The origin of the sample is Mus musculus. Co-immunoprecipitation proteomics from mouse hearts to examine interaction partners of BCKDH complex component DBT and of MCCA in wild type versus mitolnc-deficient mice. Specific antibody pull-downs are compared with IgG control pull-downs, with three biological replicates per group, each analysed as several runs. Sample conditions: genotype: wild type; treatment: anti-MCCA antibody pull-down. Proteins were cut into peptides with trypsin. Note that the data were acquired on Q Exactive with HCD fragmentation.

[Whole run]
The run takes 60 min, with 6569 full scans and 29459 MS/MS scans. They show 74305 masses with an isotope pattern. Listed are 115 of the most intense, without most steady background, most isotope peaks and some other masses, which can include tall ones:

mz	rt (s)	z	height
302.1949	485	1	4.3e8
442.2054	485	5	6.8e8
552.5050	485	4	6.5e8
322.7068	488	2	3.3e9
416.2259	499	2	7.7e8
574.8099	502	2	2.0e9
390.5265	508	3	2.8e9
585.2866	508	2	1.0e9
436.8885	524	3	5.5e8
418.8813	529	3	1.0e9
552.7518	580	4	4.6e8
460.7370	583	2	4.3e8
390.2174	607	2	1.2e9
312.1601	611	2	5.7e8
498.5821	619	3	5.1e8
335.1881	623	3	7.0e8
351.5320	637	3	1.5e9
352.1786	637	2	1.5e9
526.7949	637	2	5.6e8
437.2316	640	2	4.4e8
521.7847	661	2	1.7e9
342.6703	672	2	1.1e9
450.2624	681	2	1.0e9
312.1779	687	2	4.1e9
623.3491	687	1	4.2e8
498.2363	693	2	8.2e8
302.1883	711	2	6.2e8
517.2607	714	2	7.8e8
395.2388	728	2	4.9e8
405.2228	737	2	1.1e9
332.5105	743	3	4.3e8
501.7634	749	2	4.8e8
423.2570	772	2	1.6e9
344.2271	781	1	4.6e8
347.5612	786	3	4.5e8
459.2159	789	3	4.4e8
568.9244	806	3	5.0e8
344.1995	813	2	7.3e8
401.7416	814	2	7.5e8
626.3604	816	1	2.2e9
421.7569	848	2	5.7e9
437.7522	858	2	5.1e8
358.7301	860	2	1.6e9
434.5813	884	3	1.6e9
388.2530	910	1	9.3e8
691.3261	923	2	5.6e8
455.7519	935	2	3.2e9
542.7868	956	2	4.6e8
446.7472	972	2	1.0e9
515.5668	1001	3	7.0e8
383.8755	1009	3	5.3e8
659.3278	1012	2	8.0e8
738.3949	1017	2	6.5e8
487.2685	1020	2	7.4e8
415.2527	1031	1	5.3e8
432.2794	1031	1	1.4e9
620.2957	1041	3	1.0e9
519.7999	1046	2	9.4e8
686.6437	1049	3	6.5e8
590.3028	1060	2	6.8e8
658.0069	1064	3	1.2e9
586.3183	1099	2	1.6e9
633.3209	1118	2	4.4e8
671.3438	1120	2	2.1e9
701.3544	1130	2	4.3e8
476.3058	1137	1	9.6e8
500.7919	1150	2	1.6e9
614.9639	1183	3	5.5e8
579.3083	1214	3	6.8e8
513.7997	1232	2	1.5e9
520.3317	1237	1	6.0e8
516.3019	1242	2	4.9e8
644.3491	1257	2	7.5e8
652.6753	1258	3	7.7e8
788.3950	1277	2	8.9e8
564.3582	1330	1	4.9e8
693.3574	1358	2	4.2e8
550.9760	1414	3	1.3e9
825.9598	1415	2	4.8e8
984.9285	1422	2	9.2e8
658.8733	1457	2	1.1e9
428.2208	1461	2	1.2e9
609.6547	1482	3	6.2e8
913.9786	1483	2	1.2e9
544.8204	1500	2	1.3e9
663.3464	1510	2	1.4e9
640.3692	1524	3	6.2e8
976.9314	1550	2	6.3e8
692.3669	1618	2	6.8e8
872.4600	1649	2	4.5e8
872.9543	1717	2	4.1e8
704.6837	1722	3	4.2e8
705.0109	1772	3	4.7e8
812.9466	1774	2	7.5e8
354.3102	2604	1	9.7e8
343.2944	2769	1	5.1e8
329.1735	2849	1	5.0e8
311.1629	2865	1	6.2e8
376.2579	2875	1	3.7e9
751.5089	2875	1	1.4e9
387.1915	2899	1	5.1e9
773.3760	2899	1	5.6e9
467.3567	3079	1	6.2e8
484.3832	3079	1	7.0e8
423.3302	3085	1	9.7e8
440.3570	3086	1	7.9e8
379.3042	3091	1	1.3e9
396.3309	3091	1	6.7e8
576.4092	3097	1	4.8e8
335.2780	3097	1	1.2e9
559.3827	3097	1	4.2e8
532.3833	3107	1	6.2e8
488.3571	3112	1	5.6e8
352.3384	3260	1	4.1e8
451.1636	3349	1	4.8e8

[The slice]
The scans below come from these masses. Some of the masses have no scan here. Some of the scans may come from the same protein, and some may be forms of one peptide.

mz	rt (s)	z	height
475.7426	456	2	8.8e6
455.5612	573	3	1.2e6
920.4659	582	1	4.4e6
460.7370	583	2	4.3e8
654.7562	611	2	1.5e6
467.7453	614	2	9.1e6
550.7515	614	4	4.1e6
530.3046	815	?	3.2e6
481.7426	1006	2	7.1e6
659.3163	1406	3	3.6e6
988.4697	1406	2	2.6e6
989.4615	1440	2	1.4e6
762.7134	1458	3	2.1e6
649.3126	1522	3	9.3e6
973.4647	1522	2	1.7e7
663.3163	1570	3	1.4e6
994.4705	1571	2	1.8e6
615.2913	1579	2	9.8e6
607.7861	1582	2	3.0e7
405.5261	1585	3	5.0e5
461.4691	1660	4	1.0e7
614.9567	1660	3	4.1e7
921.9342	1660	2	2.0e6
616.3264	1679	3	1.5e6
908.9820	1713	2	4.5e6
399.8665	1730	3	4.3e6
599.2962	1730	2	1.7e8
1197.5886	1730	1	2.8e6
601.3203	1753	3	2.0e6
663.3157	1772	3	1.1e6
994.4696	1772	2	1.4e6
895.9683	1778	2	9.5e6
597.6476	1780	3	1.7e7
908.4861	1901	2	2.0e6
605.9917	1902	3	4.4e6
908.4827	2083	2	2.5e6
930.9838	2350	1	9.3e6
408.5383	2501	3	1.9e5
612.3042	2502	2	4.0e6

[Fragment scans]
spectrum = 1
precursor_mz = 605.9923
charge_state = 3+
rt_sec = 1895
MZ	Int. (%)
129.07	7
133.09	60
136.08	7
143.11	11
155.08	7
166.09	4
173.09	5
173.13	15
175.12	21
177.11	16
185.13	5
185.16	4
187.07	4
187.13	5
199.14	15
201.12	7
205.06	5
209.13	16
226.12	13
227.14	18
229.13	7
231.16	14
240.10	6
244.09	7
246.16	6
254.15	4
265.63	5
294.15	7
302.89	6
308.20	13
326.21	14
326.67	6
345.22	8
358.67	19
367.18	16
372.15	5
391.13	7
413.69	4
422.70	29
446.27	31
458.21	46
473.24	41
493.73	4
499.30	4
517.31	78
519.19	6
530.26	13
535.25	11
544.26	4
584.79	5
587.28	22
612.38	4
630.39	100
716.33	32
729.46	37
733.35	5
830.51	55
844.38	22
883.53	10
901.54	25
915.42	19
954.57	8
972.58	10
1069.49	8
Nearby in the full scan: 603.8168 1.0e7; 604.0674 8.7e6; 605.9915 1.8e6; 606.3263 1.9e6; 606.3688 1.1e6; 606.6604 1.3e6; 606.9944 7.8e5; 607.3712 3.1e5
Annotation: y1 at 175.12, y2 at 246.16, y3 at 345.22, y4 at 446.27, y5 at 517.31, y6 at 630.39, y7 at 729.46, y8 at 830.51, y9 at 901.54, y10 at 972.58, b2 at 227.14, b3 at 326.21, b4 at 473.24, b5 at 530.26, b6 at 587.28, b7 at 716.33, b8 at 844.38, b9 at 915.42, y2-NH3 at 229.13, y5-H2O at 499.30, y6-H2O at 612.38, y9-H2O at 883.53, y10-H2O at 954.57, b2-H2O at 209.13, b3-H2O at 308.20, b11-H2O at 1069.49, a2 at 199.14, int(AT-H2O) at 155.08, int(AT) at 173.09, int(TV-CO) at 173.13, int(LA) at 185.13, int(GE) at 187.07, int(TV) at 201.12, int(M[+15.9949]G) at 205.06, int(GGE) at 244.09, int(GGEQ) at 372.15, int(M[+15.9949]GGE) at 391.13
First choice: [+26.0157]-ISVM[+15.9949]GGEQAATVLATVAR (confidence 0.85)

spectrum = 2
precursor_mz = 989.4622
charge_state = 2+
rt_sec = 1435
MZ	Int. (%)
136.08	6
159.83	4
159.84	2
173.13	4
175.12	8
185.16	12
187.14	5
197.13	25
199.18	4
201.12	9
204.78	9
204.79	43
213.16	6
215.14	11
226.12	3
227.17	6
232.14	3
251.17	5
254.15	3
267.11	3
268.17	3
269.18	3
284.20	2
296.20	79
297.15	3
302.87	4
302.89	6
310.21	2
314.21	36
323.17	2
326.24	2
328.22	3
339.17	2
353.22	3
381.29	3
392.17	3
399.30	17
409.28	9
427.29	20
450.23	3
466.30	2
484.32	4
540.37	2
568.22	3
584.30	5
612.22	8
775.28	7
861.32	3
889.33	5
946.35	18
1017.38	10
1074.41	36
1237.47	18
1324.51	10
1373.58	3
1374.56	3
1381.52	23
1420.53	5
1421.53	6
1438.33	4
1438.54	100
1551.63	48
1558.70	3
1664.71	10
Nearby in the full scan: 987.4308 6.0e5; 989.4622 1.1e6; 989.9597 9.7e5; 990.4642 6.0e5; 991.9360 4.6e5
Annotation: y1 at 175.12, y2 at 232.14, y3 at 392.17, y5 at 612.22, y6 at 775.28, y7 at 889.33, y8 at 946.35, y9 at 1017.38, y10 at 1074.41, y11 at 1237.47, y12 at 1324.51, y13 at 1381.52, y14 at 1438.54, y15 at 1551.63, y16 at 1664.71, b2 at 215.14, b3 at 314.21, b4 at 427.29, b5 at 540.37, y14-H2O at 1420.53, b2-H2O at 197.13, b3-H2O at 296.20, b4-H2O at 409.28, a2 at 187.14, a4 at 399.30, int(TV-CO) at 173.13, int(VI-CO) at 185.16, int(II-CO) at 199.18, int(TV) at 201.12, int(VI) at 213.16, int(II) at 227.17, int(IIG) at 284.20, int(VII) at 326.24, imm(Y) at 136.08, y14-H2O isotope at 1421.53
First choice: ITVIIGGSYGAGNYGM[+31.9898]C[+57.0215]GR (confidence 0.90)

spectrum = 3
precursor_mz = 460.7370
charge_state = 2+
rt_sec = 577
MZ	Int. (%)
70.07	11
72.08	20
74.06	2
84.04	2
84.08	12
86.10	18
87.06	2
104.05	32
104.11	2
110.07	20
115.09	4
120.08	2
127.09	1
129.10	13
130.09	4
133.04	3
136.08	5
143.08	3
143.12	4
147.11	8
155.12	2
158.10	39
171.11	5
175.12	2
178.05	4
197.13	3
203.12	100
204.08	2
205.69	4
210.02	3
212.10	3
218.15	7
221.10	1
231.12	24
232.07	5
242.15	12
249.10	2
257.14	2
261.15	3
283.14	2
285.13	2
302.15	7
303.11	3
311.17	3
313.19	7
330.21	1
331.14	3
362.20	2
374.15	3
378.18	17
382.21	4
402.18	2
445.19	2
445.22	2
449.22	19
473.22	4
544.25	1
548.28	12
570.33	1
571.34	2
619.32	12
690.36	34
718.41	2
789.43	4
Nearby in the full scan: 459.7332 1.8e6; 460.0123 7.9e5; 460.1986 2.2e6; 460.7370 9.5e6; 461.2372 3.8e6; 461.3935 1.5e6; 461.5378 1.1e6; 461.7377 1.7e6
Annotation: y1 at 147.11, y2 at 218.15, y3 at 378.18, y4 at 449.22, y5 at 548.28, y6 at 619.32, y7 at 690.36, y8 at 789.43, b2 at 231.12, b3 at 302.15, y1-H2O at 129.10, y1-NH3 at 130.09, a2 at 203.12, int(AA-CO) at 115.09, int(AA) at 143.08, int(VA-CO) at 143.12, int(VA) at 171.11, int(AC[+57.0215]-CO) at 204.08, int(AC[+57.0215]) at 232.07, int(VAA) at 242.15, int(AC[+57.0215]A) at 303.11, int(AAVA) at 313.19, int(VAC[+57.0215]) at 331.14, int(AVAC[+57.0215]) at 402.18, imm(V) at 72.08, imm(K-NH3) at 84.08, imm(M) at 104.05, imm(C(cam)) at 133.04
First choice: MVAAVAC[+57.0215]AK (confidence 0.99)

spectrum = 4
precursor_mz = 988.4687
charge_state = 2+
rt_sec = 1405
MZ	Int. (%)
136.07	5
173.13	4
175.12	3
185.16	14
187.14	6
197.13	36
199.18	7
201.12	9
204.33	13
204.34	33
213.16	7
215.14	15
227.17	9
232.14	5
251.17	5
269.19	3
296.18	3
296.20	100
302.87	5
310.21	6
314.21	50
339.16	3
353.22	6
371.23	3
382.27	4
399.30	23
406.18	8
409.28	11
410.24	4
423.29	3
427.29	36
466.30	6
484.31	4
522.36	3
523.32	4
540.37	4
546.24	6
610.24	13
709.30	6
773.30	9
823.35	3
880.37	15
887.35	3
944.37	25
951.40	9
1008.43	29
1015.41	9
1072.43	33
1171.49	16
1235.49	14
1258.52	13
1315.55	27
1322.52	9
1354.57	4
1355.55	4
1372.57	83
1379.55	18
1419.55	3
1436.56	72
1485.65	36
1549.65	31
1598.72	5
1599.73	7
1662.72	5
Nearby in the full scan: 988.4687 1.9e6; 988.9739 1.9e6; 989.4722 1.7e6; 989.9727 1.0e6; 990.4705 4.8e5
Compared with scan 2, this peptide measures about 1.99 Da lighter. Shared peaks include that scan's b2, b3, b4, b5, y1 and y2. Moved by the same mass: that scan's y5 to 610.24, y6 to 773.30, y7 to 887.35, y8 to 944.37, y9 to 1015.41.
Annotation: y1 at 175.12, y2 at 232.14, y3 at 406.18, y5 at 610.24, y6 at 773.30, y7 at 887.35, y8 at 944.37, y9 at 1015.41, y10 at 1072.43, y11 at 1235.49, y12 at 1322.52, y13 at 1379.55, y14 at 1436.56, y15 at 1549.65, y16 at 1662.72, b2 at 215.14, b3 at 314.21, b4 at 427.29, b5 at 540.37, y5-CH4SO at 546.24, y6-CH4SO at 709.30, y8-CH4SO at 880.37, y9-CH4SO at 951.40, y10-CH4SO at 1008.43, y11-CH4SO at 1171.49, y12-CH4SO at 1258.52, y13-CH4SO at 1315.55, y14-CH4SO at 1372.57, y15-CH4SO at 1485.65, y16-NH3 2+ at 823.35, b2-H2O at 197.13, b3-H2O at 296.20, b4-H2O at 409.28, b5-H2O at 522.36, a2 at 187.14, a4 at 399.30, int(TV-CO) at 173.13, int(VI-CO) at 185.16, int(II-CO) at 199.18, int(TV) at 201.12, int(VI) at 213.16, int(II) at 227.17, imm(Y) at 136.07
First choice: ITVIIGGSYGAGNYGM[+15.9949]C[+71.0371]GR (confidence 0.90)

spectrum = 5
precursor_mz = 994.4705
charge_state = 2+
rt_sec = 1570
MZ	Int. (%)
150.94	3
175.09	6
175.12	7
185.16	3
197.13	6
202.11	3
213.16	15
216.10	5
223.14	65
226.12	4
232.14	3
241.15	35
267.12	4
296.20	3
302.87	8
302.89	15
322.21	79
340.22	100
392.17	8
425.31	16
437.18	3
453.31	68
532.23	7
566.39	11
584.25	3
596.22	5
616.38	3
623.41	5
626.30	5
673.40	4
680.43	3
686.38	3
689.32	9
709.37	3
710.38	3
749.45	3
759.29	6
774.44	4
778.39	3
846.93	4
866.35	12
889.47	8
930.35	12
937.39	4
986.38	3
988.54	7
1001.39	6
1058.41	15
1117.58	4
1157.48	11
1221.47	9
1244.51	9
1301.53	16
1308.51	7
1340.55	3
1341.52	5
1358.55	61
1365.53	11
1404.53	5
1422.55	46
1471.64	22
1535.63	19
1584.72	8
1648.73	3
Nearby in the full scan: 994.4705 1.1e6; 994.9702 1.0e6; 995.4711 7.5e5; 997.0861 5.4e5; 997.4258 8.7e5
Compared with scan 2, this peptide measures about 10.02 Da heavier. Recurring here: that scan's y1, y2 and y3.
Annotation: y1 at 175.12, y2 at 232.14, y3 at 392.17, y5 at 596.22, y6 at 759.29, y8 at 930.35, y9 at 1001.39, y10 at 1058.41, y11 at 1221.47, y12 at 1308.51, y13 at 1365.53, y14 at 1422.55, y15 at 1535.63, y16 at 1648.73, b2 at 241.15, b3 at 340.22, b4 at 453.31, b5 at 566.39, b6 at 623.41, b7 at 680.43, y5-CH4SO at 532.23, y8-CH4SO at 866.35, y9-CH4SO at 937.39, y11-CH4SO at 1157.48, y12-CH4SO at 1244.51, y13-CH4SO at 1301.53, y14-CH4SO at 1358.55, y14-H2O at 1404.53, y15-CH4SO at 1471.64, y16-CH4SO at 1584.72, b2-H2O at 223.14, b3-H2O at 322.21, b8-H2O at 749.45, a2 at 213.16, a4 at 425.31
First choice: [+26.0157]-ITVIIGGSYGAGNYGM[+15.9949]C[+57.0215]GR (confidence 0.90)

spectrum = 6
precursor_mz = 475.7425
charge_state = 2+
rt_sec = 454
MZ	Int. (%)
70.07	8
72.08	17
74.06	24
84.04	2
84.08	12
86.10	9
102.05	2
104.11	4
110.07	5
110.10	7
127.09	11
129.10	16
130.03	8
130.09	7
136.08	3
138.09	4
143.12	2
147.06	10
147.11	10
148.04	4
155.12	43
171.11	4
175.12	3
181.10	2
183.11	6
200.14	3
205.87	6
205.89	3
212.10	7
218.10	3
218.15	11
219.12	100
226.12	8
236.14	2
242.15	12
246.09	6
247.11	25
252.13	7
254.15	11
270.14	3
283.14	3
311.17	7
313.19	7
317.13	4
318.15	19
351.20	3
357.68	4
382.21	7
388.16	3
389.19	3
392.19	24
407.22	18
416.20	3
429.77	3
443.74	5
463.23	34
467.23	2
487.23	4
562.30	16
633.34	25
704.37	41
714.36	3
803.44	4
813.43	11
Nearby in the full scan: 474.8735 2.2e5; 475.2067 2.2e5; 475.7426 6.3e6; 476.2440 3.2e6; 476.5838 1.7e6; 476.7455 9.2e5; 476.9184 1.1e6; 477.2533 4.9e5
Annotation: y1 at 147.11, y2 at 218.15, y3 at 392.19, y4 at 463.23, y5 at 562.30, y6 at 633.34, y7 at 704.37, y8 at 803.44, b2 at 247.11, b3 at 318.15, b4 at 389.19, y1-H2O at 129.10, y1-NH3 at 130.09, y2-H2O at 200.14, b2-CH4SO at 183.11, b3-CH4SO at 254.15, a2 at 219.12, prec-CH4SO 2+ at 443.74, prec-NH3 2+ at 467.23, int(VA-CO) at 143.12, int(VA) at 171.11, int(AC[+71.0371]-CO) at 218.10, int(VAA) at 242.15, int(AC[+71.0371]) at 246.09, int(AAVA) at 313.19, int(AC[+71.0371]A) at 317.13, int(AVAC[+71.0371]) at 416.20, imm(V) at 72.08, imm(K-NH3) at 84.08
First choice: M[+15.9949]VAAVAC[+71.0371]AK (confidence 0.90)

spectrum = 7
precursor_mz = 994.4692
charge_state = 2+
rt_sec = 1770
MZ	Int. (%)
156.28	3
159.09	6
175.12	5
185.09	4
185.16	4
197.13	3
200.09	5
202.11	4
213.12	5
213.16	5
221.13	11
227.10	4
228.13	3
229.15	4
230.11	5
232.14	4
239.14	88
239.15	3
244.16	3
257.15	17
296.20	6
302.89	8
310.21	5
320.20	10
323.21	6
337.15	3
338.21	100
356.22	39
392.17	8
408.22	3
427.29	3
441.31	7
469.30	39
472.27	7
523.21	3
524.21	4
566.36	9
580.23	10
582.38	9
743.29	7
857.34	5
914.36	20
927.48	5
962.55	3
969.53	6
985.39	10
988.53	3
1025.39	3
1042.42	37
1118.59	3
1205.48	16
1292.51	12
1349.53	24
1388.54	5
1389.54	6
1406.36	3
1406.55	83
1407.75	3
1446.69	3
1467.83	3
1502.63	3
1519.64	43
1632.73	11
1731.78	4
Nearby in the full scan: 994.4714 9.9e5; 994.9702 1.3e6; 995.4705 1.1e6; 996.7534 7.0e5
Compared with scan 2, the neutral mass is about 10.01 Da heavier. The peaks in common include that scan's y1, y2 and y3.
Annotation: y1 at 175.12, y2 at 232.14, y3 at 392.17, y4 at 523.21, y5 at 580.23, y6 at 743.29, y7 at 857.34, y8 at 914.36, y9 at 985.39, y10 at 1042.42, y11 at 1205.48, y12 at 1292.51, y13 at 1349.53, y14 at 1406.55, y15 at 1519.64, y16 at 1632.73, y17 at 1731.78, b2 at 257.15, b3 at 356.22, b4 at 469.30, b5 at 582.38, y10-NH3 at 1025.39, y14-H2O at 1388.54, y14-NH3 at 1389.54, b2-H2O at 239.14, b3-H2O at 338.21, a2 at 229.15, a4 at 441.31, int(VI-CO) at 185.16, int(VI) at 213.16, int(IGG) at 228.13, int(TVII) at 427.29
First choice: [+42.0106]-ITVIIGGSYGAGNYGMC[+57.0215]GR (confidence 0.90)

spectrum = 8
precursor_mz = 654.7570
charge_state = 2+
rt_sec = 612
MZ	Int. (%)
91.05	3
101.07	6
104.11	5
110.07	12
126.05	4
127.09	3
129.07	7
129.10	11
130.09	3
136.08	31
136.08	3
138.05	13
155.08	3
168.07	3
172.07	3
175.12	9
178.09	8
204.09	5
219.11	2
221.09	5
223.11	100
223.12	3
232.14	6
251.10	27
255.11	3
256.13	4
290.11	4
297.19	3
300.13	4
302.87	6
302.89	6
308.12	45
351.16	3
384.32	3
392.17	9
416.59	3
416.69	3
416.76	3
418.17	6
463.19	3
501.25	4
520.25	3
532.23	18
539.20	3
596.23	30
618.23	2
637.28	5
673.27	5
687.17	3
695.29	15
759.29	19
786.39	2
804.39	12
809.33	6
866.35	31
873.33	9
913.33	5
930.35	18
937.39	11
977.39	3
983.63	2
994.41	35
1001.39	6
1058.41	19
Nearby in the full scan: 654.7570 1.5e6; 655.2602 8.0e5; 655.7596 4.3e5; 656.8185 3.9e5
Against scan 5, the neutral mass is about 679.43 Da lighter. Recurring here: scan 5's y1, y2, y3, y5, y6, y8, y9 and y10.
Annotation: y1 at 175.12, y2 at 232.14, y3 at 392.17, y4 at 539.20, y5 at 596.23, y6 at 759.29, y7 at 873.33, y8 at 930.35, y9 at 1001.39, y10 at 1058.41, b2 at 251.10, b3 at 308.12, y5-CH4SO at 532.23, y6-CH4SO at 695.29, y7-CH4SO at 809.33, y8-CH4SO at 866.35, y8-NH3 at 913.33, y9-CH4SO at 937.39, y10-CH4SO at 994.41, b3-H2O at 290.11, b5-H2O at 418.17, a2 at 223.11, int(GA-CO) at 101.07, int(GA) at 129.07, int(GN) at 172.07, int(YG) at 221.09, int(GAGN) at 300.13, imm(Y) at 136.08
First choice: SYGAGNYGM[+15.9949]C[+57.0215]GR (confidence 0.99)

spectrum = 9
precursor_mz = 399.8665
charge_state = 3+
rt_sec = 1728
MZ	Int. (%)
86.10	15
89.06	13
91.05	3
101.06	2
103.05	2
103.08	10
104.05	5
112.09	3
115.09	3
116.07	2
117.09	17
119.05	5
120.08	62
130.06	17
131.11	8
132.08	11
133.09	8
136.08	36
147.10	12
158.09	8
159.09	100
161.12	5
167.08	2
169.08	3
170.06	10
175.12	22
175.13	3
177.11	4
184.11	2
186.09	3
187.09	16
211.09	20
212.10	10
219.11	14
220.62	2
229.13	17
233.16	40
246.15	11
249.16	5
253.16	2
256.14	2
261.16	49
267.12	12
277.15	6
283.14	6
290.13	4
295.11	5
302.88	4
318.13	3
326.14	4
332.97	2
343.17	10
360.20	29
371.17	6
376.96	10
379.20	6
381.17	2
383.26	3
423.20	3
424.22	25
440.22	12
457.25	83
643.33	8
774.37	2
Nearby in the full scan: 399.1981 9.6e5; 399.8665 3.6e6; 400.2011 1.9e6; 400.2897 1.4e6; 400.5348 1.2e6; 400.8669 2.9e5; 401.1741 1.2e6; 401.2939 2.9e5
Annotation: y1 at 175.12, y2 at 246.15, y3 at 360.20, y4 at 457.25, y4 2+ at 229.13, y5 at 643.33, y6 at 774.37, b2 at 261.16, b3 at 424.22, y1-NH3 at 158.09, y3-NH3 at 343.17, y4-NH3 at 440.22, y4-NH3 2+ at 220.62, a2 at 233.16, int(PN-CO) at 184.11, int(NA) at 186.09, int(PN) at 212.10, int(LY-CO) at 249.16, int(YM-CO) at 267.12, int(LY) at 277.15, int(PNA) at 283.14, int(MW-CO) at 290.13, int(YM) at 295.11, int(MW) at 318.13, imm(L/I) at 86.10, imm(M) at 104.05, imm(R-NH3) at 112.09, imm(F) at 120.08, imm(Y) at 136.08, imm(W) at 159.09
First choice: FLYMWPNAR (confidence 0.99)

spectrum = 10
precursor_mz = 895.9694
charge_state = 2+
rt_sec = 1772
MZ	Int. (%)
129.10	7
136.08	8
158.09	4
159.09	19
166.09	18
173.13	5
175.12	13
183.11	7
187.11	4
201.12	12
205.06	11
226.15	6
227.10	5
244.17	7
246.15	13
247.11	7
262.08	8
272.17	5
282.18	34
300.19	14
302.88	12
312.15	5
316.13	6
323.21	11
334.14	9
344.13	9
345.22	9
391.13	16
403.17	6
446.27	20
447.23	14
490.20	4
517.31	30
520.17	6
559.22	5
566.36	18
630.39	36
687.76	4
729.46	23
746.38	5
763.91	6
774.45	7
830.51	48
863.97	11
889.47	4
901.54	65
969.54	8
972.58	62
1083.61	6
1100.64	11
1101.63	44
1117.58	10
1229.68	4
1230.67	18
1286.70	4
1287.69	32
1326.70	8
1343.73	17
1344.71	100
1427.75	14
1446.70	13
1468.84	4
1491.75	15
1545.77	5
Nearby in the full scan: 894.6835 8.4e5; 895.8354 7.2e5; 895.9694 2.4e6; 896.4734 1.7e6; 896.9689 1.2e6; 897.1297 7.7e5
Relative to scan 1, the neutral mass is about 25.03 Da lighter. Recurring here: scan 1's y3, y4, y5, y6, y7, y8, y9 and y10.
Annotation: y1 at 175.12, y2 at 246.15, y3 at 345.22, y4 at 446.27, y5 at 517.31, y6 at 630.39, y7 at 729.46, y8 at 830.51, y9 at 901.54, y10 at 972.58, y11 at 1101.63, y12 at 1230.67, y13 at 1287.69, y14 at 1344.71, y15 at 1491.75, y15 2+ at 746.38, b2 at 201.12, b3 at 300.19, b4 at 447.23, b15 at 1446.70, b16 at 1545.77, y1-NH3 at 158.09, y11-H2O at 1083.61, y14-H2O at 1326.70, y15-CH4SO at 1427.75, b2-H2O at 183.11, b3-H2O at 282.18, a2 at 173.13, prec-CH4SO 2+ at 863.97, int(SV) at 187.11, int(M[+15.9949]G) at 205.06, int(VM[+15.9949]) at 247.11, int(M[+15.9949]GG) at 262.08, int(SVM[+15.9949]-H2O) at 316.13, int(SVM[+15.9949]) at 334.14, int(M[+15.9949]GGE) at 391.13
First choice: ISVM[+15.9949]GGEQ[+0.9840]AATVLATVAR (confidence 0.98)

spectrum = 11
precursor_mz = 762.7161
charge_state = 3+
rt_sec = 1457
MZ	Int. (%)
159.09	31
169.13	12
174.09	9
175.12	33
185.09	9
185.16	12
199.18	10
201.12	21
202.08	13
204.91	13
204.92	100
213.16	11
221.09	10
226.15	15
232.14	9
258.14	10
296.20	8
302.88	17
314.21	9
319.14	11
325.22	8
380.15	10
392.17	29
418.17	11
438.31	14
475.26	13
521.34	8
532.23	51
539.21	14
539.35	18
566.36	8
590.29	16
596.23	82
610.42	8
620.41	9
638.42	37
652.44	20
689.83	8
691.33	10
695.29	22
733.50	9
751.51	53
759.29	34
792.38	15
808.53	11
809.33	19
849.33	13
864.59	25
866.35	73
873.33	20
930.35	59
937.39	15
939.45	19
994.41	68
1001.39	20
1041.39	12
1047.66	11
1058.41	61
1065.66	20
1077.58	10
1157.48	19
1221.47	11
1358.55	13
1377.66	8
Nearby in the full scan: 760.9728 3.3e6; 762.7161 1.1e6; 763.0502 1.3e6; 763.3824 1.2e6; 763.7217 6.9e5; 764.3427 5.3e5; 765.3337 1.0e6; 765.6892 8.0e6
Compared with scan 8, the neutral mass is about 977.63 Da heavier. The peaks in common include that scan's y3, y4, y5, y6, y7, y8, y9 and y10.
Annotation: y1 at 175.12, y2 at 232.14, y3 at 392.17, y4 at 539.21, y5 at 596.23, y6 at 759.29, y6 2+ at 380.15, y7 at 873.33, y8 at 930.35, y9 at 1001.39, y10 at 1058.41, y11 at 1221.47, b3 at 325.22, b4 at 438.31, b5 at 539.35, b6 at 638.42, b7 at 751.51, b8 at 864.59, b11 at 1065.66, y5-CH4SO at 532.23, y6-CH4SO at 695.29, y7-CH4SO at 809.33, y8-CH4SO at 866.35, y9-CH4SO at 937.39, y10-CH4SO at 994.41, y10-NH3 at 1041.39, y11-CH4SO at 1157.48, y14-CH4SO at 1358.55, b5-H2O at 521.34, b6-H2O at 620.41, b7-H2O at 733.50, b11-H2O at 1047.66, a2 at 169.13, a6 at 610.42, int(VI-CO) at 185.16, int(TV) at 201.12, int(GGS) at 202.08, int(VI) at 213.16, int(YG) at 221.09, int(PK) at 226.15, int(ITV-H2O) at 296.20, int(ITV) at 314.21, int(PKITVI) at 652.44
First choice: VPKITVIIGGSYGAGNYGM[+15.9949]C[+57.0215]GR (confidence 0.99)

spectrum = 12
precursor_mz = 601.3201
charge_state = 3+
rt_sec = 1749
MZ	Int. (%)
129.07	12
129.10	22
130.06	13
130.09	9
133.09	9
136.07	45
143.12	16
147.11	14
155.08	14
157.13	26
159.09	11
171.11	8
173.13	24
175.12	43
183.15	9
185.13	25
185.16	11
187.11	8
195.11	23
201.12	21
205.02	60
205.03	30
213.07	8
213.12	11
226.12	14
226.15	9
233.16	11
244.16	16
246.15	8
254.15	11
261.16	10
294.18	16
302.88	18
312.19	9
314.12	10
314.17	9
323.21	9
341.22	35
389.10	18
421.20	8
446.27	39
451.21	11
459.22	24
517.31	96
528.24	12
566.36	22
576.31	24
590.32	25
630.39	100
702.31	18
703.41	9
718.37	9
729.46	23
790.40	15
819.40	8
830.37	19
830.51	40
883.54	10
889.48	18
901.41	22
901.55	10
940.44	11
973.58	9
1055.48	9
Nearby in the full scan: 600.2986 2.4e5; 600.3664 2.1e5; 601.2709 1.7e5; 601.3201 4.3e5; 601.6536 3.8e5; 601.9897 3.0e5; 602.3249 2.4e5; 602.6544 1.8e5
Annotation: y1 at 175.12, y2 at 246.15, y4 at 446.27, y5 at 517.31, y6 at 630.39, y7 at 729.46, y8 at 830.51, y9 at 901.55, b4 at 459.22, b7 at 702.31, b8 at 830.37, b9 at 901.41, y9-H2O at 883.54, b11-H2O at 1055.48, a2 at 201.12
First choice: [+27.9949]-ISVMGGEQAATVLATVAR (confidence 0.35)

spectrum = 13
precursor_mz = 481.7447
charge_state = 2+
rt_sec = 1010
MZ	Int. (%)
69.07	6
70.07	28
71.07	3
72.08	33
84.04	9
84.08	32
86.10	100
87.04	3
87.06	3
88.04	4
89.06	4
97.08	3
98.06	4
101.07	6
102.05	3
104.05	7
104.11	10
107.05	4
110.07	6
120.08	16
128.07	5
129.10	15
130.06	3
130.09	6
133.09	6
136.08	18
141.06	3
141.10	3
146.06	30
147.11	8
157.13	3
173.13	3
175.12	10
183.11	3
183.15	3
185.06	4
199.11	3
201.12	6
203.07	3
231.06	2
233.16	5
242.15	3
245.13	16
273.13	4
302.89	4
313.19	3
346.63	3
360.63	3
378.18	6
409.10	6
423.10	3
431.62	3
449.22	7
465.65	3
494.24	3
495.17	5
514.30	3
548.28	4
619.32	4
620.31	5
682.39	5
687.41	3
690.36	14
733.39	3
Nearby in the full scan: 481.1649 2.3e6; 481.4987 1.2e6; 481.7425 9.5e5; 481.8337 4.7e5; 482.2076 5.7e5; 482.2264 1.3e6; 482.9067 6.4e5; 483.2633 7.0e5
Relative to scan 3, the neutral mass is about 42.02 Da heavier. Recurring here: that scan's y1, y3, y4, y5, y6 and y7. Shifted by that mass: scan 3's b2 to 273.13.
Annotation: y1 at 147.11, y3 at 378.18, y4 at 449.22, y5 at 548.28, y6 at 619.32, y7 at 690.36, b2 at 273.13, y1-H2O at 129.10, y1-NH3 at 130.09, y2-NH3 at 201.12, a1 at 146.06, a2 at 245.13, int(VAA) at 242.15, int(AAVA) at 313.19, imm(V) at 72.08, imm(K-NH3) at 84.08, imm(M) at 104.05
First choice: [+42.0106]-MVAAVAC[+57.0215]AK (confidence 0.70)

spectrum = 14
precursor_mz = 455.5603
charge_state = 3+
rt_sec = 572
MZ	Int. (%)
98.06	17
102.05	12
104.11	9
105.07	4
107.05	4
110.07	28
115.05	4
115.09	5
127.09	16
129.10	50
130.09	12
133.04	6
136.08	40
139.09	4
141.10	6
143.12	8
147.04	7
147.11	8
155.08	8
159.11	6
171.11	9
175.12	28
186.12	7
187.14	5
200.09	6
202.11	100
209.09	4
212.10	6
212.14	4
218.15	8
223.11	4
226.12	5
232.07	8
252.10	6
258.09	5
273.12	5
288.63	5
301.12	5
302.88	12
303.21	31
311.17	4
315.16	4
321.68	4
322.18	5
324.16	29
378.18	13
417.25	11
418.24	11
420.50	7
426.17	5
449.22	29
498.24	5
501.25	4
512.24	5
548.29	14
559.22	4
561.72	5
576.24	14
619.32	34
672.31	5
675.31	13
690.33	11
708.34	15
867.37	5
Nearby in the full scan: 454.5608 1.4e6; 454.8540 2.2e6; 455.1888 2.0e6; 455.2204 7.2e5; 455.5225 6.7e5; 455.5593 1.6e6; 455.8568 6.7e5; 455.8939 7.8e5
Annotation: y1 at 147.11, y2 at 218.15, y3 at 378.18, y4 at 449.22, y5 at 548.29, y6 at 619.32, b5 at 576.24, b5 2+ at 288.63, b6 at 675.31, y1-H2O at 129.10, y1-NH3 at 130.09, b5-CH4SO at 512.24, b5-NH3 at 559.22, imm(C(cam)) at 133.04
First choice: DGAK[+57.0215]M[+15.9949]VAAVAC[+57.0215]AK (confidence 0.40) or [+57.0215]-DGAKM[+15.9949]VAAVAC[+57.0215]AK (confidence 0.30)
The doubt is over which residue is modified.

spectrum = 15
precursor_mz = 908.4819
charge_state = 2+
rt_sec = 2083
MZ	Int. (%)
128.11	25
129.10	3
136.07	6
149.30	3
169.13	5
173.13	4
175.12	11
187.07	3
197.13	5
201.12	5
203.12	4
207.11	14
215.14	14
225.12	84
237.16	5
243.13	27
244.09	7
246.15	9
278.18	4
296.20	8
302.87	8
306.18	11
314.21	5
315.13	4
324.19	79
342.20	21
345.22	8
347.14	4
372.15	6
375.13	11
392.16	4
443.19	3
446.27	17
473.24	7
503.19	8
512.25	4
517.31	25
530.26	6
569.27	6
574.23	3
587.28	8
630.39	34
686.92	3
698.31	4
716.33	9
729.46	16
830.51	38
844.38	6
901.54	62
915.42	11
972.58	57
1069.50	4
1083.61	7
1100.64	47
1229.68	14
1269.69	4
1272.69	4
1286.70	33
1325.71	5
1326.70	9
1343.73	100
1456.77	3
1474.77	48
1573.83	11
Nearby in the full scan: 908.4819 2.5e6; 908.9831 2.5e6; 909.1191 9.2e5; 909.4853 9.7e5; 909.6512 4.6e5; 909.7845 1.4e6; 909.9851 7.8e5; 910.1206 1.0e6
Same neutral mass as scan 1, in a different charge state, but 3 min later. A modification may sit on another residue here, which would move the fragments between the two sites. Recurring here: that scan's y3, y4, y5, y6, y7, y8, y9 and y10.
Annotation: y1 at 175.12, y2 at 246.15, y3 at 345.22, y4 at 446.27, y5 at 517.31, y6 at 630.39, y7 at 729.46, y8 at 830.51, y9 at 901.54, y10 at 972.58, y11 at 1100.64, y12 at 1229.68, y13 at 1286.70, y14 at 1343.73, y15 at 1474.77, y16 at 1573.83, b2 at 243.13, b3 at 342.20, b4 at 473.24, b5 at 530.26, b6 at 587.28, b7 at 716.33, b8 at 844.38, b9 at 915.42, y11-NH3 at 1083.61, y14-H2O at 1325.71, y14-NH3 at 1326.70, b2-H2O at 225.12, b3-H2O at 324.19, b5-H2O at 512.25, b6-H2O at 569.27, b7-H2O at 698.31, b11-H2O at 1069.50, a1 at 128.11, a2 at 215.14, a3 at 314.21, int(TV-CO) at 173.13, int(GE) at 187.07, int(TV) at 201.12, int(GGE) at 244.09, int(GEQ) at 315.13, int(GGEQ) at 372.15, int(MGGE) at 375.13
First choice: [+42.0106]-ISVMGGEQAATVLATVAR (confidence 0.65)

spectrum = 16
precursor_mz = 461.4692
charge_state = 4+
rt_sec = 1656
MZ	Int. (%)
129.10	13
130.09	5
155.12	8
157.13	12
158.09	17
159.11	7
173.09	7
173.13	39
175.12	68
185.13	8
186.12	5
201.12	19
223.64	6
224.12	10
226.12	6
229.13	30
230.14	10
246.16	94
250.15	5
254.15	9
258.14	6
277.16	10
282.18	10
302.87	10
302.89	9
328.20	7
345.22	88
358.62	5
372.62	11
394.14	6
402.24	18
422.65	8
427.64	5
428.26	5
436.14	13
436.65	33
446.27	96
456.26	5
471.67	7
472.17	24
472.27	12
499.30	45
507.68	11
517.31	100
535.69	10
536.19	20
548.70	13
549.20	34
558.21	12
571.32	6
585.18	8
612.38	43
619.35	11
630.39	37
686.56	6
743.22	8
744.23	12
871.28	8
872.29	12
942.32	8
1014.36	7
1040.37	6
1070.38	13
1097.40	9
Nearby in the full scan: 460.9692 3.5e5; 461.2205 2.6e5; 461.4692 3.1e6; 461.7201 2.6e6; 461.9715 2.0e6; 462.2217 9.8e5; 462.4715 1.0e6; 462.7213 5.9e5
Compared with scan 1, the neutral mass is about 26.89 Da heavier. The peaks in common include scan 1's y1, y2, y3, y4, y5 and y6. Moved by the same mass: scan 1's b7 to 743.22, b8 to 871.28, b9 to 942.32.
Annotation: y1 at 175.12, y2 at 246.16, y3 at 345.22, y4 at 446.27, y4 2+ at 223.64, y5 at 517.31, y6 at 630.39, b2 at 201.12, b7 at 743.22, b8 at 871.28, b9 at 942.32, y1-NH3 at 158.09, y2-NH3 at 229.13, y3-NH3 at 328.20, y4-H2O at 428.26, y5-H2O at 499.30, y5-H2O 2+ at 250.15, y6-H2O at 612.38, b3-H2O at 282.18, a2 at 173.13, int(LA-CO) at 157.13, int(AT) at 173.09, int(LA) at 185.13
First choice: ISVM[+15.9949]GGEQAATVLATVAR with an iron(III) ion in place of three protons (+52.911 Da) (unlocalised) (confidence 0.90)

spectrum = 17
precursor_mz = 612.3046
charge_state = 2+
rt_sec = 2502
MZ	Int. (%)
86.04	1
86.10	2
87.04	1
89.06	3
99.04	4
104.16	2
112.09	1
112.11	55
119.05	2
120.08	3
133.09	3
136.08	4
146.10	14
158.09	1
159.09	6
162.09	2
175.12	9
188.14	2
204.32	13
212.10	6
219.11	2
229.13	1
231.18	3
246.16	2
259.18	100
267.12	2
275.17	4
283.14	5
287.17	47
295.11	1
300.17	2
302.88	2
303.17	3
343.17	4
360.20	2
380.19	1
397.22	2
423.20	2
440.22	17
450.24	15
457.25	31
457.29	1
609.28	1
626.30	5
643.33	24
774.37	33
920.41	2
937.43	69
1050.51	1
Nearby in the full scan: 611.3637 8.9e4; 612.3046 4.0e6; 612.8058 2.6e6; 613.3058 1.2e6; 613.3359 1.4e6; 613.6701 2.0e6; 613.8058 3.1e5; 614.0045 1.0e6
Relative to scan 9, the neutral mass is about 26.02 Da heavier. The peaks in common include that scan's y1, y2, y3, y4, y4 2+, y5 and y6. Moved by the same mass: scan 9's b2 to 287.17, b3 to 450.24.
Annotation: y1 at 175.12, y2 at 246.16, y3 at 360.20, y4 at 457.25, y4 2+ at 229.13, y5 at 643.33, y6 at 774.37, y7 at 937.43, y8 at 1050.51, b2 at 287.17, b3 at 450.24, y1-NH3 at 158.09, y3-NH3 at 343.17, y4-NH3 at 440.22, y5-NH3 at 626.30, y7-NH3 at 920.41, a1 at 146.10, a2 at 259.18, int(PN) at 212.10, int(YM-CO) at 267.12, int(PNA) at 283.14, int(YM) at 295.11, imm(L/I) at 86.10, imm(R-NH3) at 112.09, imm(F) at 120.08, imm(Y) at 136.08, imm(W) at 159.09
First choice: [+26.0157]-FLYMWPNAR (confidence 0.85)

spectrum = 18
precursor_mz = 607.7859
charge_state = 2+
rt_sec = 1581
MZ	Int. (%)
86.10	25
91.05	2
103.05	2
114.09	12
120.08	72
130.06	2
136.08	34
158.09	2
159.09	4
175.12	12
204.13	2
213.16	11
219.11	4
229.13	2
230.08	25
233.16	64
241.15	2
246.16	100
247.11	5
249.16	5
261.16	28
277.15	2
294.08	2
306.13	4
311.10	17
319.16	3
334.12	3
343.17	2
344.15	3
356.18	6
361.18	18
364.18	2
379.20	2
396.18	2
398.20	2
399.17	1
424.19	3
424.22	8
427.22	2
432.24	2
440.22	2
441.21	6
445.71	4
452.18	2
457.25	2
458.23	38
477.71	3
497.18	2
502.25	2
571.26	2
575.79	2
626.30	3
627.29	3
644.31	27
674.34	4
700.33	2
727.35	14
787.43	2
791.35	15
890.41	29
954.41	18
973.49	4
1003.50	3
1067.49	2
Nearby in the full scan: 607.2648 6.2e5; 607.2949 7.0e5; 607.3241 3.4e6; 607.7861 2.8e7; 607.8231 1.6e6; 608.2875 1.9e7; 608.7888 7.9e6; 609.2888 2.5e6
Against scan 9, this peptide measures about 16.98 Da heavier. Shared peaks include that scan's b2, b3, y1 and y2. Moved by the same mass: scan 9's y6 to 791.35.
Annotation: y1 at 175.12, y2 at 246.16, y3 at 361.18, y4 at 458.23, y5 at 644.31, y6 at 791.35, y6 2+ at 396.18, y7 at 954.41, y7 2+ at 477.71, y8 at 1067.49, b2 at 261.16, b3 at 424.22, b4 at 571.26, y1-NH3 at 158.09, y2-NH3 at 229.13, y3-H2O at 343.17, y3-NH3 at 344.15, y4-H2O at 440.22, y4-NH3 at 441.21, y5-NH3 at 627.29, y6-CH4SO at 727.35, y6-CH4SO 2+ at 364.18, y7-CH4SO at 890.41, y7-CH4SO 2+ at 445.71, y8-CH4SO at 1003.50, a2 at 233.16, prec-CH4SO 2+ at 575.79, int(LY-CO) at 249.16, int(LY) at 277.15, int(M[+15.9949]W-CO) at 306.13, int(YM[+15.9949]) at 311.10, int(M[+15.9949]W) at 334.12, int(WPN[+0.9840]) at 399.17, int(LYM[+15.9949]) at 424.19, int(YM[+15.9949]W) at 497.18, imm(L/I) at 86.10, imm(F) at 120.08, imm(Y) at 136.08, imm(W) at 159.09
First choice: FLYM[+15.9949]WPN[+0.9840]AR (confidence 0.99)

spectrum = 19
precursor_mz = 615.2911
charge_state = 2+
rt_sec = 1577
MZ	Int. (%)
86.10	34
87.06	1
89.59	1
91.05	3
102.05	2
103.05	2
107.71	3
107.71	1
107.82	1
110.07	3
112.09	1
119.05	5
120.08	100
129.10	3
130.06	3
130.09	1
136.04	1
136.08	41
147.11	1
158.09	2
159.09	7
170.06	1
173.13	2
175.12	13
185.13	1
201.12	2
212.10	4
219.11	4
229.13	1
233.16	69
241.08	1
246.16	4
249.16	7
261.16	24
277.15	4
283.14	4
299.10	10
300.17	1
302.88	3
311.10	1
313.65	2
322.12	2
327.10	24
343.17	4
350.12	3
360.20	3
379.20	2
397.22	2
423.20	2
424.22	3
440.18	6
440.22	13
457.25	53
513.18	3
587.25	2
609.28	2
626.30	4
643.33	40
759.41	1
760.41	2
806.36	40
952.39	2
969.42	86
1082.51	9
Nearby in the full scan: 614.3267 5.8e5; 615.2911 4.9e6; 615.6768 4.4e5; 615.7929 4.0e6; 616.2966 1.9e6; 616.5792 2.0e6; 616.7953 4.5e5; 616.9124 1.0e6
Relative to scan 9, the neutral mass is about 31.99 Da heavier. The peaks in common include scan 9's b2, b3, y1, y2, y3, y4, y4 2+ and y5. Shifted by that mass: scan 9's y6 to 806.36.
Annotation: y1 at 175.12, y2 at 246.16, y3 at 360.20, y4 at 457.25, y4 2+ at 229.13, y5 at 643.33, y6 at 806.36, y7 at 969.42, y8 at 1082.51, b2 at 261.16, b3 at 424.22, b4 at 587.25, y1-NH3 at 158.09, y3-NH3 at 343.17, y4-NH3 at 440.22, y5-NH3 at 626.30, y5-NH3 2+ at 313.65, y7-NH3 at 952.39, a2 at 233.16, int(PN) at 212.10, int(LY-CO) at 249.16, int(LY) at 277.15, int(PNA) at 283.14, int(YM[+31.9898]-CO) at 299.10, int(M[+31.9898]W-CO) at 322.12, int(YM[+31.9898]) at 327.10, int(M[+31.9898]W) at 350.12, int(LYM[+31.9898]) at 440.18, int(YM[+31.9898]W) at 513.18, imm(L/I) at 86.10, imm(N) at 87.06, imm(R-NH3) at 112.09, imm(F) at 120.08, imm(Y) at 136.08, imm(W) at 159.09
First choice: FLYM[+31.9898]WPNAR (confidence 0.90)

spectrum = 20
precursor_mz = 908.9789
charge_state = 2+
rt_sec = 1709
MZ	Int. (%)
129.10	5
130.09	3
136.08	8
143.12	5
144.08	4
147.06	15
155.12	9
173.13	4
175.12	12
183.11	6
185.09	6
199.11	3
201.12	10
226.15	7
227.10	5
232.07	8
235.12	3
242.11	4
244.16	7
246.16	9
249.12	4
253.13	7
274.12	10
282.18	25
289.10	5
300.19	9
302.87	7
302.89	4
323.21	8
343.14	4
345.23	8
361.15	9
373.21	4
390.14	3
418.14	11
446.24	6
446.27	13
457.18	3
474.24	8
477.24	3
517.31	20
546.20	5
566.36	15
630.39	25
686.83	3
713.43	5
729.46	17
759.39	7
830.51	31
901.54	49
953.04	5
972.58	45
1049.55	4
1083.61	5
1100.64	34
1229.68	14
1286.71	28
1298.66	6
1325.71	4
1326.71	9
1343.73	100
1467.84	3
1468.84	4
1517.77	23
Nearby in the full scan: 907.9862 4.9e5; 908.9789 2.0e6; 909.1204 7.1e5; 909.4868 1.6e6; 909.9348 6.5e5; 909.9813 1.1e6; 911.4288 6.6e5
Annotation: none
First choice: no confident match

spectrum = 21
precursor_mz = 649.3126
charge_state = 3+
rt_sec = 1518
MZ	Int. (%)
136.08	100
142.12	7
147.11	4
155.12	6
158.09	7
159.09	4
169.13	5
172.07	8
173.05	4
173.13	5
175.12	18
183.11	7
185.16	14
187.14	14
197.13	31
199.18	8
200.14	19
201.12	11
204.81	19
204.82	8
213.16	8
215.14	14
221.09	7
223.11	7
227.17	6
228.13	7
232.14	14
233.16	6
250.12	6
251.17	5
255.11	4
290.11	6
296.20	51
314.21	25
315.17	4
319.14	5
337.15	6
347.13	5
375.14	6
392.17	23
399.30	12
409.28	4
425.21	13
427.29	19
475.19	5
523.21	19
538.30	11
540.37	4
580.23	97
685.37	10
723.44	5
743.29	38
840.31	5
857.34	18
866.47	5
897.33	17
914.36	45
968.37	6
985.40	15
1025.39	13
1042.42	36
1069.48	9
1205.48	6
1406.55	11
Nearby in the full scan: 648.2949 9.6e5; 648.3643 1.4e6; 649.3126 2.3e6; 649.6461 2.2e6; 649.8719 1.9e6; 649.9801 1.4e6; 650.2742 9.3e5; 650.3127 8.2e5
Relative to scan 2, this peptide measures about 31.99 Da lighter. Shared peaks include scan 2's b2, b3, b4, b5, y1, y2 and y3. Moved by the same mass: that scan's y5 to 580.23, y6 to 743.29, y7 to 857.34, y8 to 914.36, y9 to 985.40.
Annotation: y1 at 175.12, y2 at 232.14, y3 at 392.17, y4 at 523.21, y5 at 580.23, y6 at 743.29, y7 at 857.34, y8 at 914.36, y9 at 985.40, y10 at 1042.42, y11 at 1205.48, y14 at 1406.55, b2 at 215.14, b3 at 314.21, b4 at 427.29, b5 at 540.37, y1-NH3 at 158.09, y3-NH3 at 375.14, y7-NH3 at 840.31, y8-NH3 at 897.33, y9-NH3 at 968.37, y10-NH3 at 1025.39, b2-H2O at 197.13, b3-H2O at 296.20, b4-H2O at 409.28, b8-H2O at 723.44, a2 at 187.14, a4 at 399.30, int(GN) at 172.07, int(TV-CO) at 173.13, int(TV-H2O) at 183.11, int(VI-CO) at 185.16, int(II-CO) at 199.18, int(TV) at 201.12, int(VI) at 213.16, int(YG) at 221.09, int(II) at 227.17, int(IGG) at 228.13, int(IGGS) at 315.17, imm(Y) at 136.08
First choice: ITVIIGGSYGAGNYGMC[+57.0215]GR (confidence 0.99)

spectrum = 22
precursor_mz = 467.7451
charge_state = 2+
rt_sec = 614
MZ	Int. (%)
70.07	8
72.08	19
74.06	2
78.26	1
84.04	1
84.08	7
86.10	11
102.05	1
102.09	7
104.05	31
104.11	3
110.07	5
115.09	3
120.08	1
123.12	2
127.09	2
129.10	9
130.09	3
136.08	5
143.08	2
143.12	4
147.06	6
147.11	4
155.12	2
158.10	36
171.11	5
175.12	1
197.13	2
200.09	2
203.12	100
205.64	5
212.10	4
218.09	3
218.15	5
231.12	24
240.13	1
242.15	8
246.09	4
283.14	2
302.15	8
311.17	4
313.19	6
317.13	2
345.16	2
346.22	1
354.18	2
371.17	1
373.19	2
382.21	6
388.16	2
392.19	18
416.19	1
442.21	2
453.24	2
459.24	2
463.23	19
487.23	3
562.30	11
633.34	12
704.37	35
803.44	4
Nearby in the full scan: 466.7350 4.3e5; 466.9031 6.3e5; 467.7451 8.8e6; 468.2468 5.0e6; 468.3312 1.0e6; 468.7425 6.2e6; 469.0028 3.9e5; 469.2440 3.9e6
Relative to scan 3, the neutral mass is about 14.02 Da heavier. Shared peaks include that scan's b2, b3, y1 and y2. Shifted by that mass: scan 3's y3 to 392.19, y4 to 463.23, y5 to 562.30, y6 to 633.34, y7 to 704.37.
Annotation: y1 at 147.11, y2 at 218.15, y3 at 392.19, y4 at 463.23, y5 at 562.30, y6 at 633.34, y7 at 704.37, y8 at 803.44, b2 at 231.12, b3 at 302.15, b4 at 373.19, y1-H2O at 129.10, y1-NH3 at 130.09, a2 at 203.12, int(AA-CO) at 115.09, int(AA) at 143.08, int(VA-CO) at 143.12, int(VA) at 171.11, int(AC[+71.0371]-CO) at 218.09, int(VAA) at 242.15, int(AC[+71.0371]) at 246.09, int(AAVA) at 313.19, int(AC[+71.0371]A) at 317.13, int(VAC[+71.0371]) at 345.16, int(AVAC[+71.0371]) at 416.19, imm(V) at 72.08, imm(K-NH3) at 84.08, imm(M) at 104.05
First choice: MVAAVAC[+71.0371]AK (confidence 0.90)

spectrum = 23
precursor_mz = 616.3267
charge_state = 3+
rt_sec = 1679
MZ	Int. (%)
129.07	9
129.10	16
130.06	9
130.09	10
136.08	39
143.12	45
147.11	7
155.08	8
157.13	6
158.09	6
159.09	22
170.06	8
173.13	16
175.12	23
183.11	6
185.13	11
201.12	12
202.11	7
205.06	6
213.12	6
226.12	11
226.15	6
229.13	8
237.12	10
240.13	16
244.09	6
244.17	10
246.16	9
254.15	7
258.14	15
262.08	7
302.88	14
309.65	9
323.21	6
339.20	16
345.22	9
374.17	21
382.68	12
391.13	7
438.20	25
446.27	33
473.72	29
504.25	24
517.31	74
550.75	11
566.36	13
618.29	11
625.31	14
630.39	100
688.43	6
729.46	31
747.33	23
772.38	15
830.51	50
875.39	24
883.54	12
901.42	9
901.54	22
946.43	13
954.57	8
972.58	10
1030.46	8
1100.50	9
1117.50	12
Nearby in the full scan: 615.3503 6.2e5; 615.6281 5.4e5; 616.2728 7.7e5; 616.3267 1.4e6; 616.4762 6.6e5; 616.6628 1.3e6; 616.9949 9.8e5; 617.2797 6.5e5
Relative to scan 16, the neutral mass is about 4.11 Da heavier. Recurring here: that scan's y1, y2, y3, y4, y5 and y6. Moved by the same mass: scan 16's b7 to 747.33, b8 to 875.39, b9 to 946.43.
Annotation: y1 at 175.12, y2 at 246.16, y3 at 345.22, y4 at 446.27, y5 at 517.31, y6 at 630.39, y7 at 729.46, y8 at 830.51, y9 at 901.54, y10 at 972.58, b2 at 258.14, b4 at 504.25, b6 at 618.29, b7 at 747.33, b8 at 875.39, b9 at 946.43, y1-NH3 at 158.09, y2-NH3 at 229.13, y9-H2O at 883.54, y10-H2O at 954.57, b2-H2O at 240.13, b3-H2O at 339.20, b11-H2O at 1100.50, a1 at 143.12, int(LA-CO) at 157.13, int(TV-CO) at 173.13, int(TV-H2O) at 183.11, int(LA) at 185.13, int(TV) at 201.12, int(M[+15.9949]G) at 205.06, int(GGE) at 244.09, int(M[+15.9949]GG) at 262.08, int(M[+15.9949]GGE) at 391.13
First choice: [+57.0215]-ISVM[+15.9949]GGEQAATVLATVAR (confidence 0.65)

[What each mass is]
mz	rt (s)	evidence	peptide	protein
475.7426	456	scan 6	M[+15.9949]VAAVAC[+71.0371]AK	Mccc2
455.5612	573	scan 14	DGAK[+57.0215]M[+15.9949]VAAVAC[+57.0215]AK (only a guess)	Mccc2, if the peptide is right
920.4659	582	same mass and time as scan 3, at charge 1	MVAAVAC[+57.0215]AK	Mccc2
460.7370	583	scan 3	MVAAVAC[+57.0215]AK	Mccc2
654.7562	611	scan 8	SYGAGNYGM[+15.9949]C[+57.0215]GR	Mccc2
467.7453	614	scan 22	MVAAVAC[+71.0371]AK	Mccc2
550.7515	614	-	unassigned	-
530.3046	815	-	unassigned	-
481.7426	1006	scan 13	[+42.0106]-MVAAVAC[+57.0215]AK (uncertain)	Mccc2, if the peptide is right
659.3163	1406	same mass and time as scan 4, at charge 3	ITVIIGGSYGAGNYGM[+15.9949]C[+71.0371]GR	Mccc2
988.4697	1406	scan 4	ITVIIGGSYGAGNYGM[+15.9949]C[+71.0371]GR	Mccc2
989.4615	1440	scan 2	ITVIIGGSYGAGNYGM[+31.9898]C[+57.0215]GR	Mccc2
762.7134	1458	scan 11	VPKITVIIGGSYGAGNYGM[+15.9949]C[+57.0215]GR	Mccc2
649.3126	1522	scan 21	ITVIIGGSYGAGNYGMC[+57.0215]GR	Mccc2
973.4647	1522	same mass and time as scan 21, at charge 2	ITVIIGGSYGAGNYGMC[+57.0215]GR	Mccc2
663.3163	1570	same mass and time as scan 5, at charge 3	[+26.0157]-ITVIIGGSYGAGNYGM[+15.9949]C[+57.0215]GR	Mccc2
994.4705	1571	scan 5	[+26.0157]-ITVIIGGSYGAGNYGM[+15.9949]C[+57.0215]GR	Mccc2
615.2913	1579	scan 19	FLYM[+31.9898]WPNAR	Mccc2
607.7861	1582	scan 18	FLYM[+15.9949]WPN[+0.9840]AR	Mccc2
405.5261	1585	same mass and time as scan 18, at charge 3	FLYM[+15.9949]WPN[+0.9840]AR	Mccc2
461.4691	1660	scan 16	ISVM[+15.9949]GGEQAATVLATVAR with an iron(III) ion in place of three protons (+52.911 Da); the site is not settled	Mccc2
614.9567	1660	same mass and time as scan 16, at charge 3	ISVM[+15.9949]GGEQAATVLATVAR and an iron(III) ion in place of three protons (+52.911 Da), position not fixed by the fragments	Mccc2
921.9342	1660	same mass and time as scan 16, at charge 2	ISVM[+15.9949]GGEQAATVLATVAR plus an iron(III) ion in place of three protons (+52.911 Da), site not determined	Mccc2
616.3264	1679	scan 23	[+57.0215]-ISVM[+15.9949]GGEQAATVLATVAR (uncertain)	Mccc2, if the peptide is right
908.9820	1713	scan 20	unassigned	-
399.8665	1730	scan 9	FLYMWPNAR	Mccc2
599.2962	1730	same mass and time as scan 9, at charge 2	FLYMWPNAR	Mccc2
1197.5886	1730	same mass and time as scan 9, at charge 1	FLYMWPNAR	Mccc2
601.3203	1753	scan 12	[+27.9949]-ISVMGGEQAATVLATVAR (only a guess)	Mccc2, if the peptide is right
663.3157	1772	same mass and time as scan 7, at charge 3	[+42.0106]-ITVIIGGSYGAGNYGMC[+57.0215]GR	Mccc2
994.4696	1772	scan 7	[+42.0106]-ITVIIGGSYGAGNYGMC[+57.0215]GR	Mccc2
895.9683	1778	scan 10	ISVM[+15.9949]GGEQ[+0.9840]AATVLATVAR	Mccc2
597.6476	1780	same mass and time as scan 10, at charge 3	ISVM[+15.9949]GGEQ[+0.9840]AATVLATVAR	Mccc2
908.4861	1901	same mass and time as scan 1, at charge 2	[+26.0157]-ISVM[+15.9949]GGEQAATVLATVAR	Mccc2
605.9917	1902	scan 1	[+26.0157]-ISVM[+15.9949]GGEQAATVLATVAR	Mccc2
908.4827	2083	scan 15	[+42.0106]-ISVMGGEQAATVLATVAR (uncertain)	Mccc2, if the peptide is right
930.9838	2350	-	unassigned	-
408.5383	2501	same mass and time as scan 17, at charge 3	[+26.0157]-FLYMWPNAR	Mccc2
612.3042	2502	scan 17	[+26.0157]-FLYMWPNAR	Mccc2

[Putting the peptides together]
- Scans 1, 2, 3, 4, 5, 6, 7, 8, 9, 10, 11, 16, 17, 18, 19, 21 and 22: 6 peptides of Methylcrotonoyl-CoA carboxylase beta chain, mitochondrial (Mccc2, Q3ULD5). These scans cover residues 425-455 and 461-487 of its 563 residues. Scans 12, 13, 14, 15 and 23 may belong here too.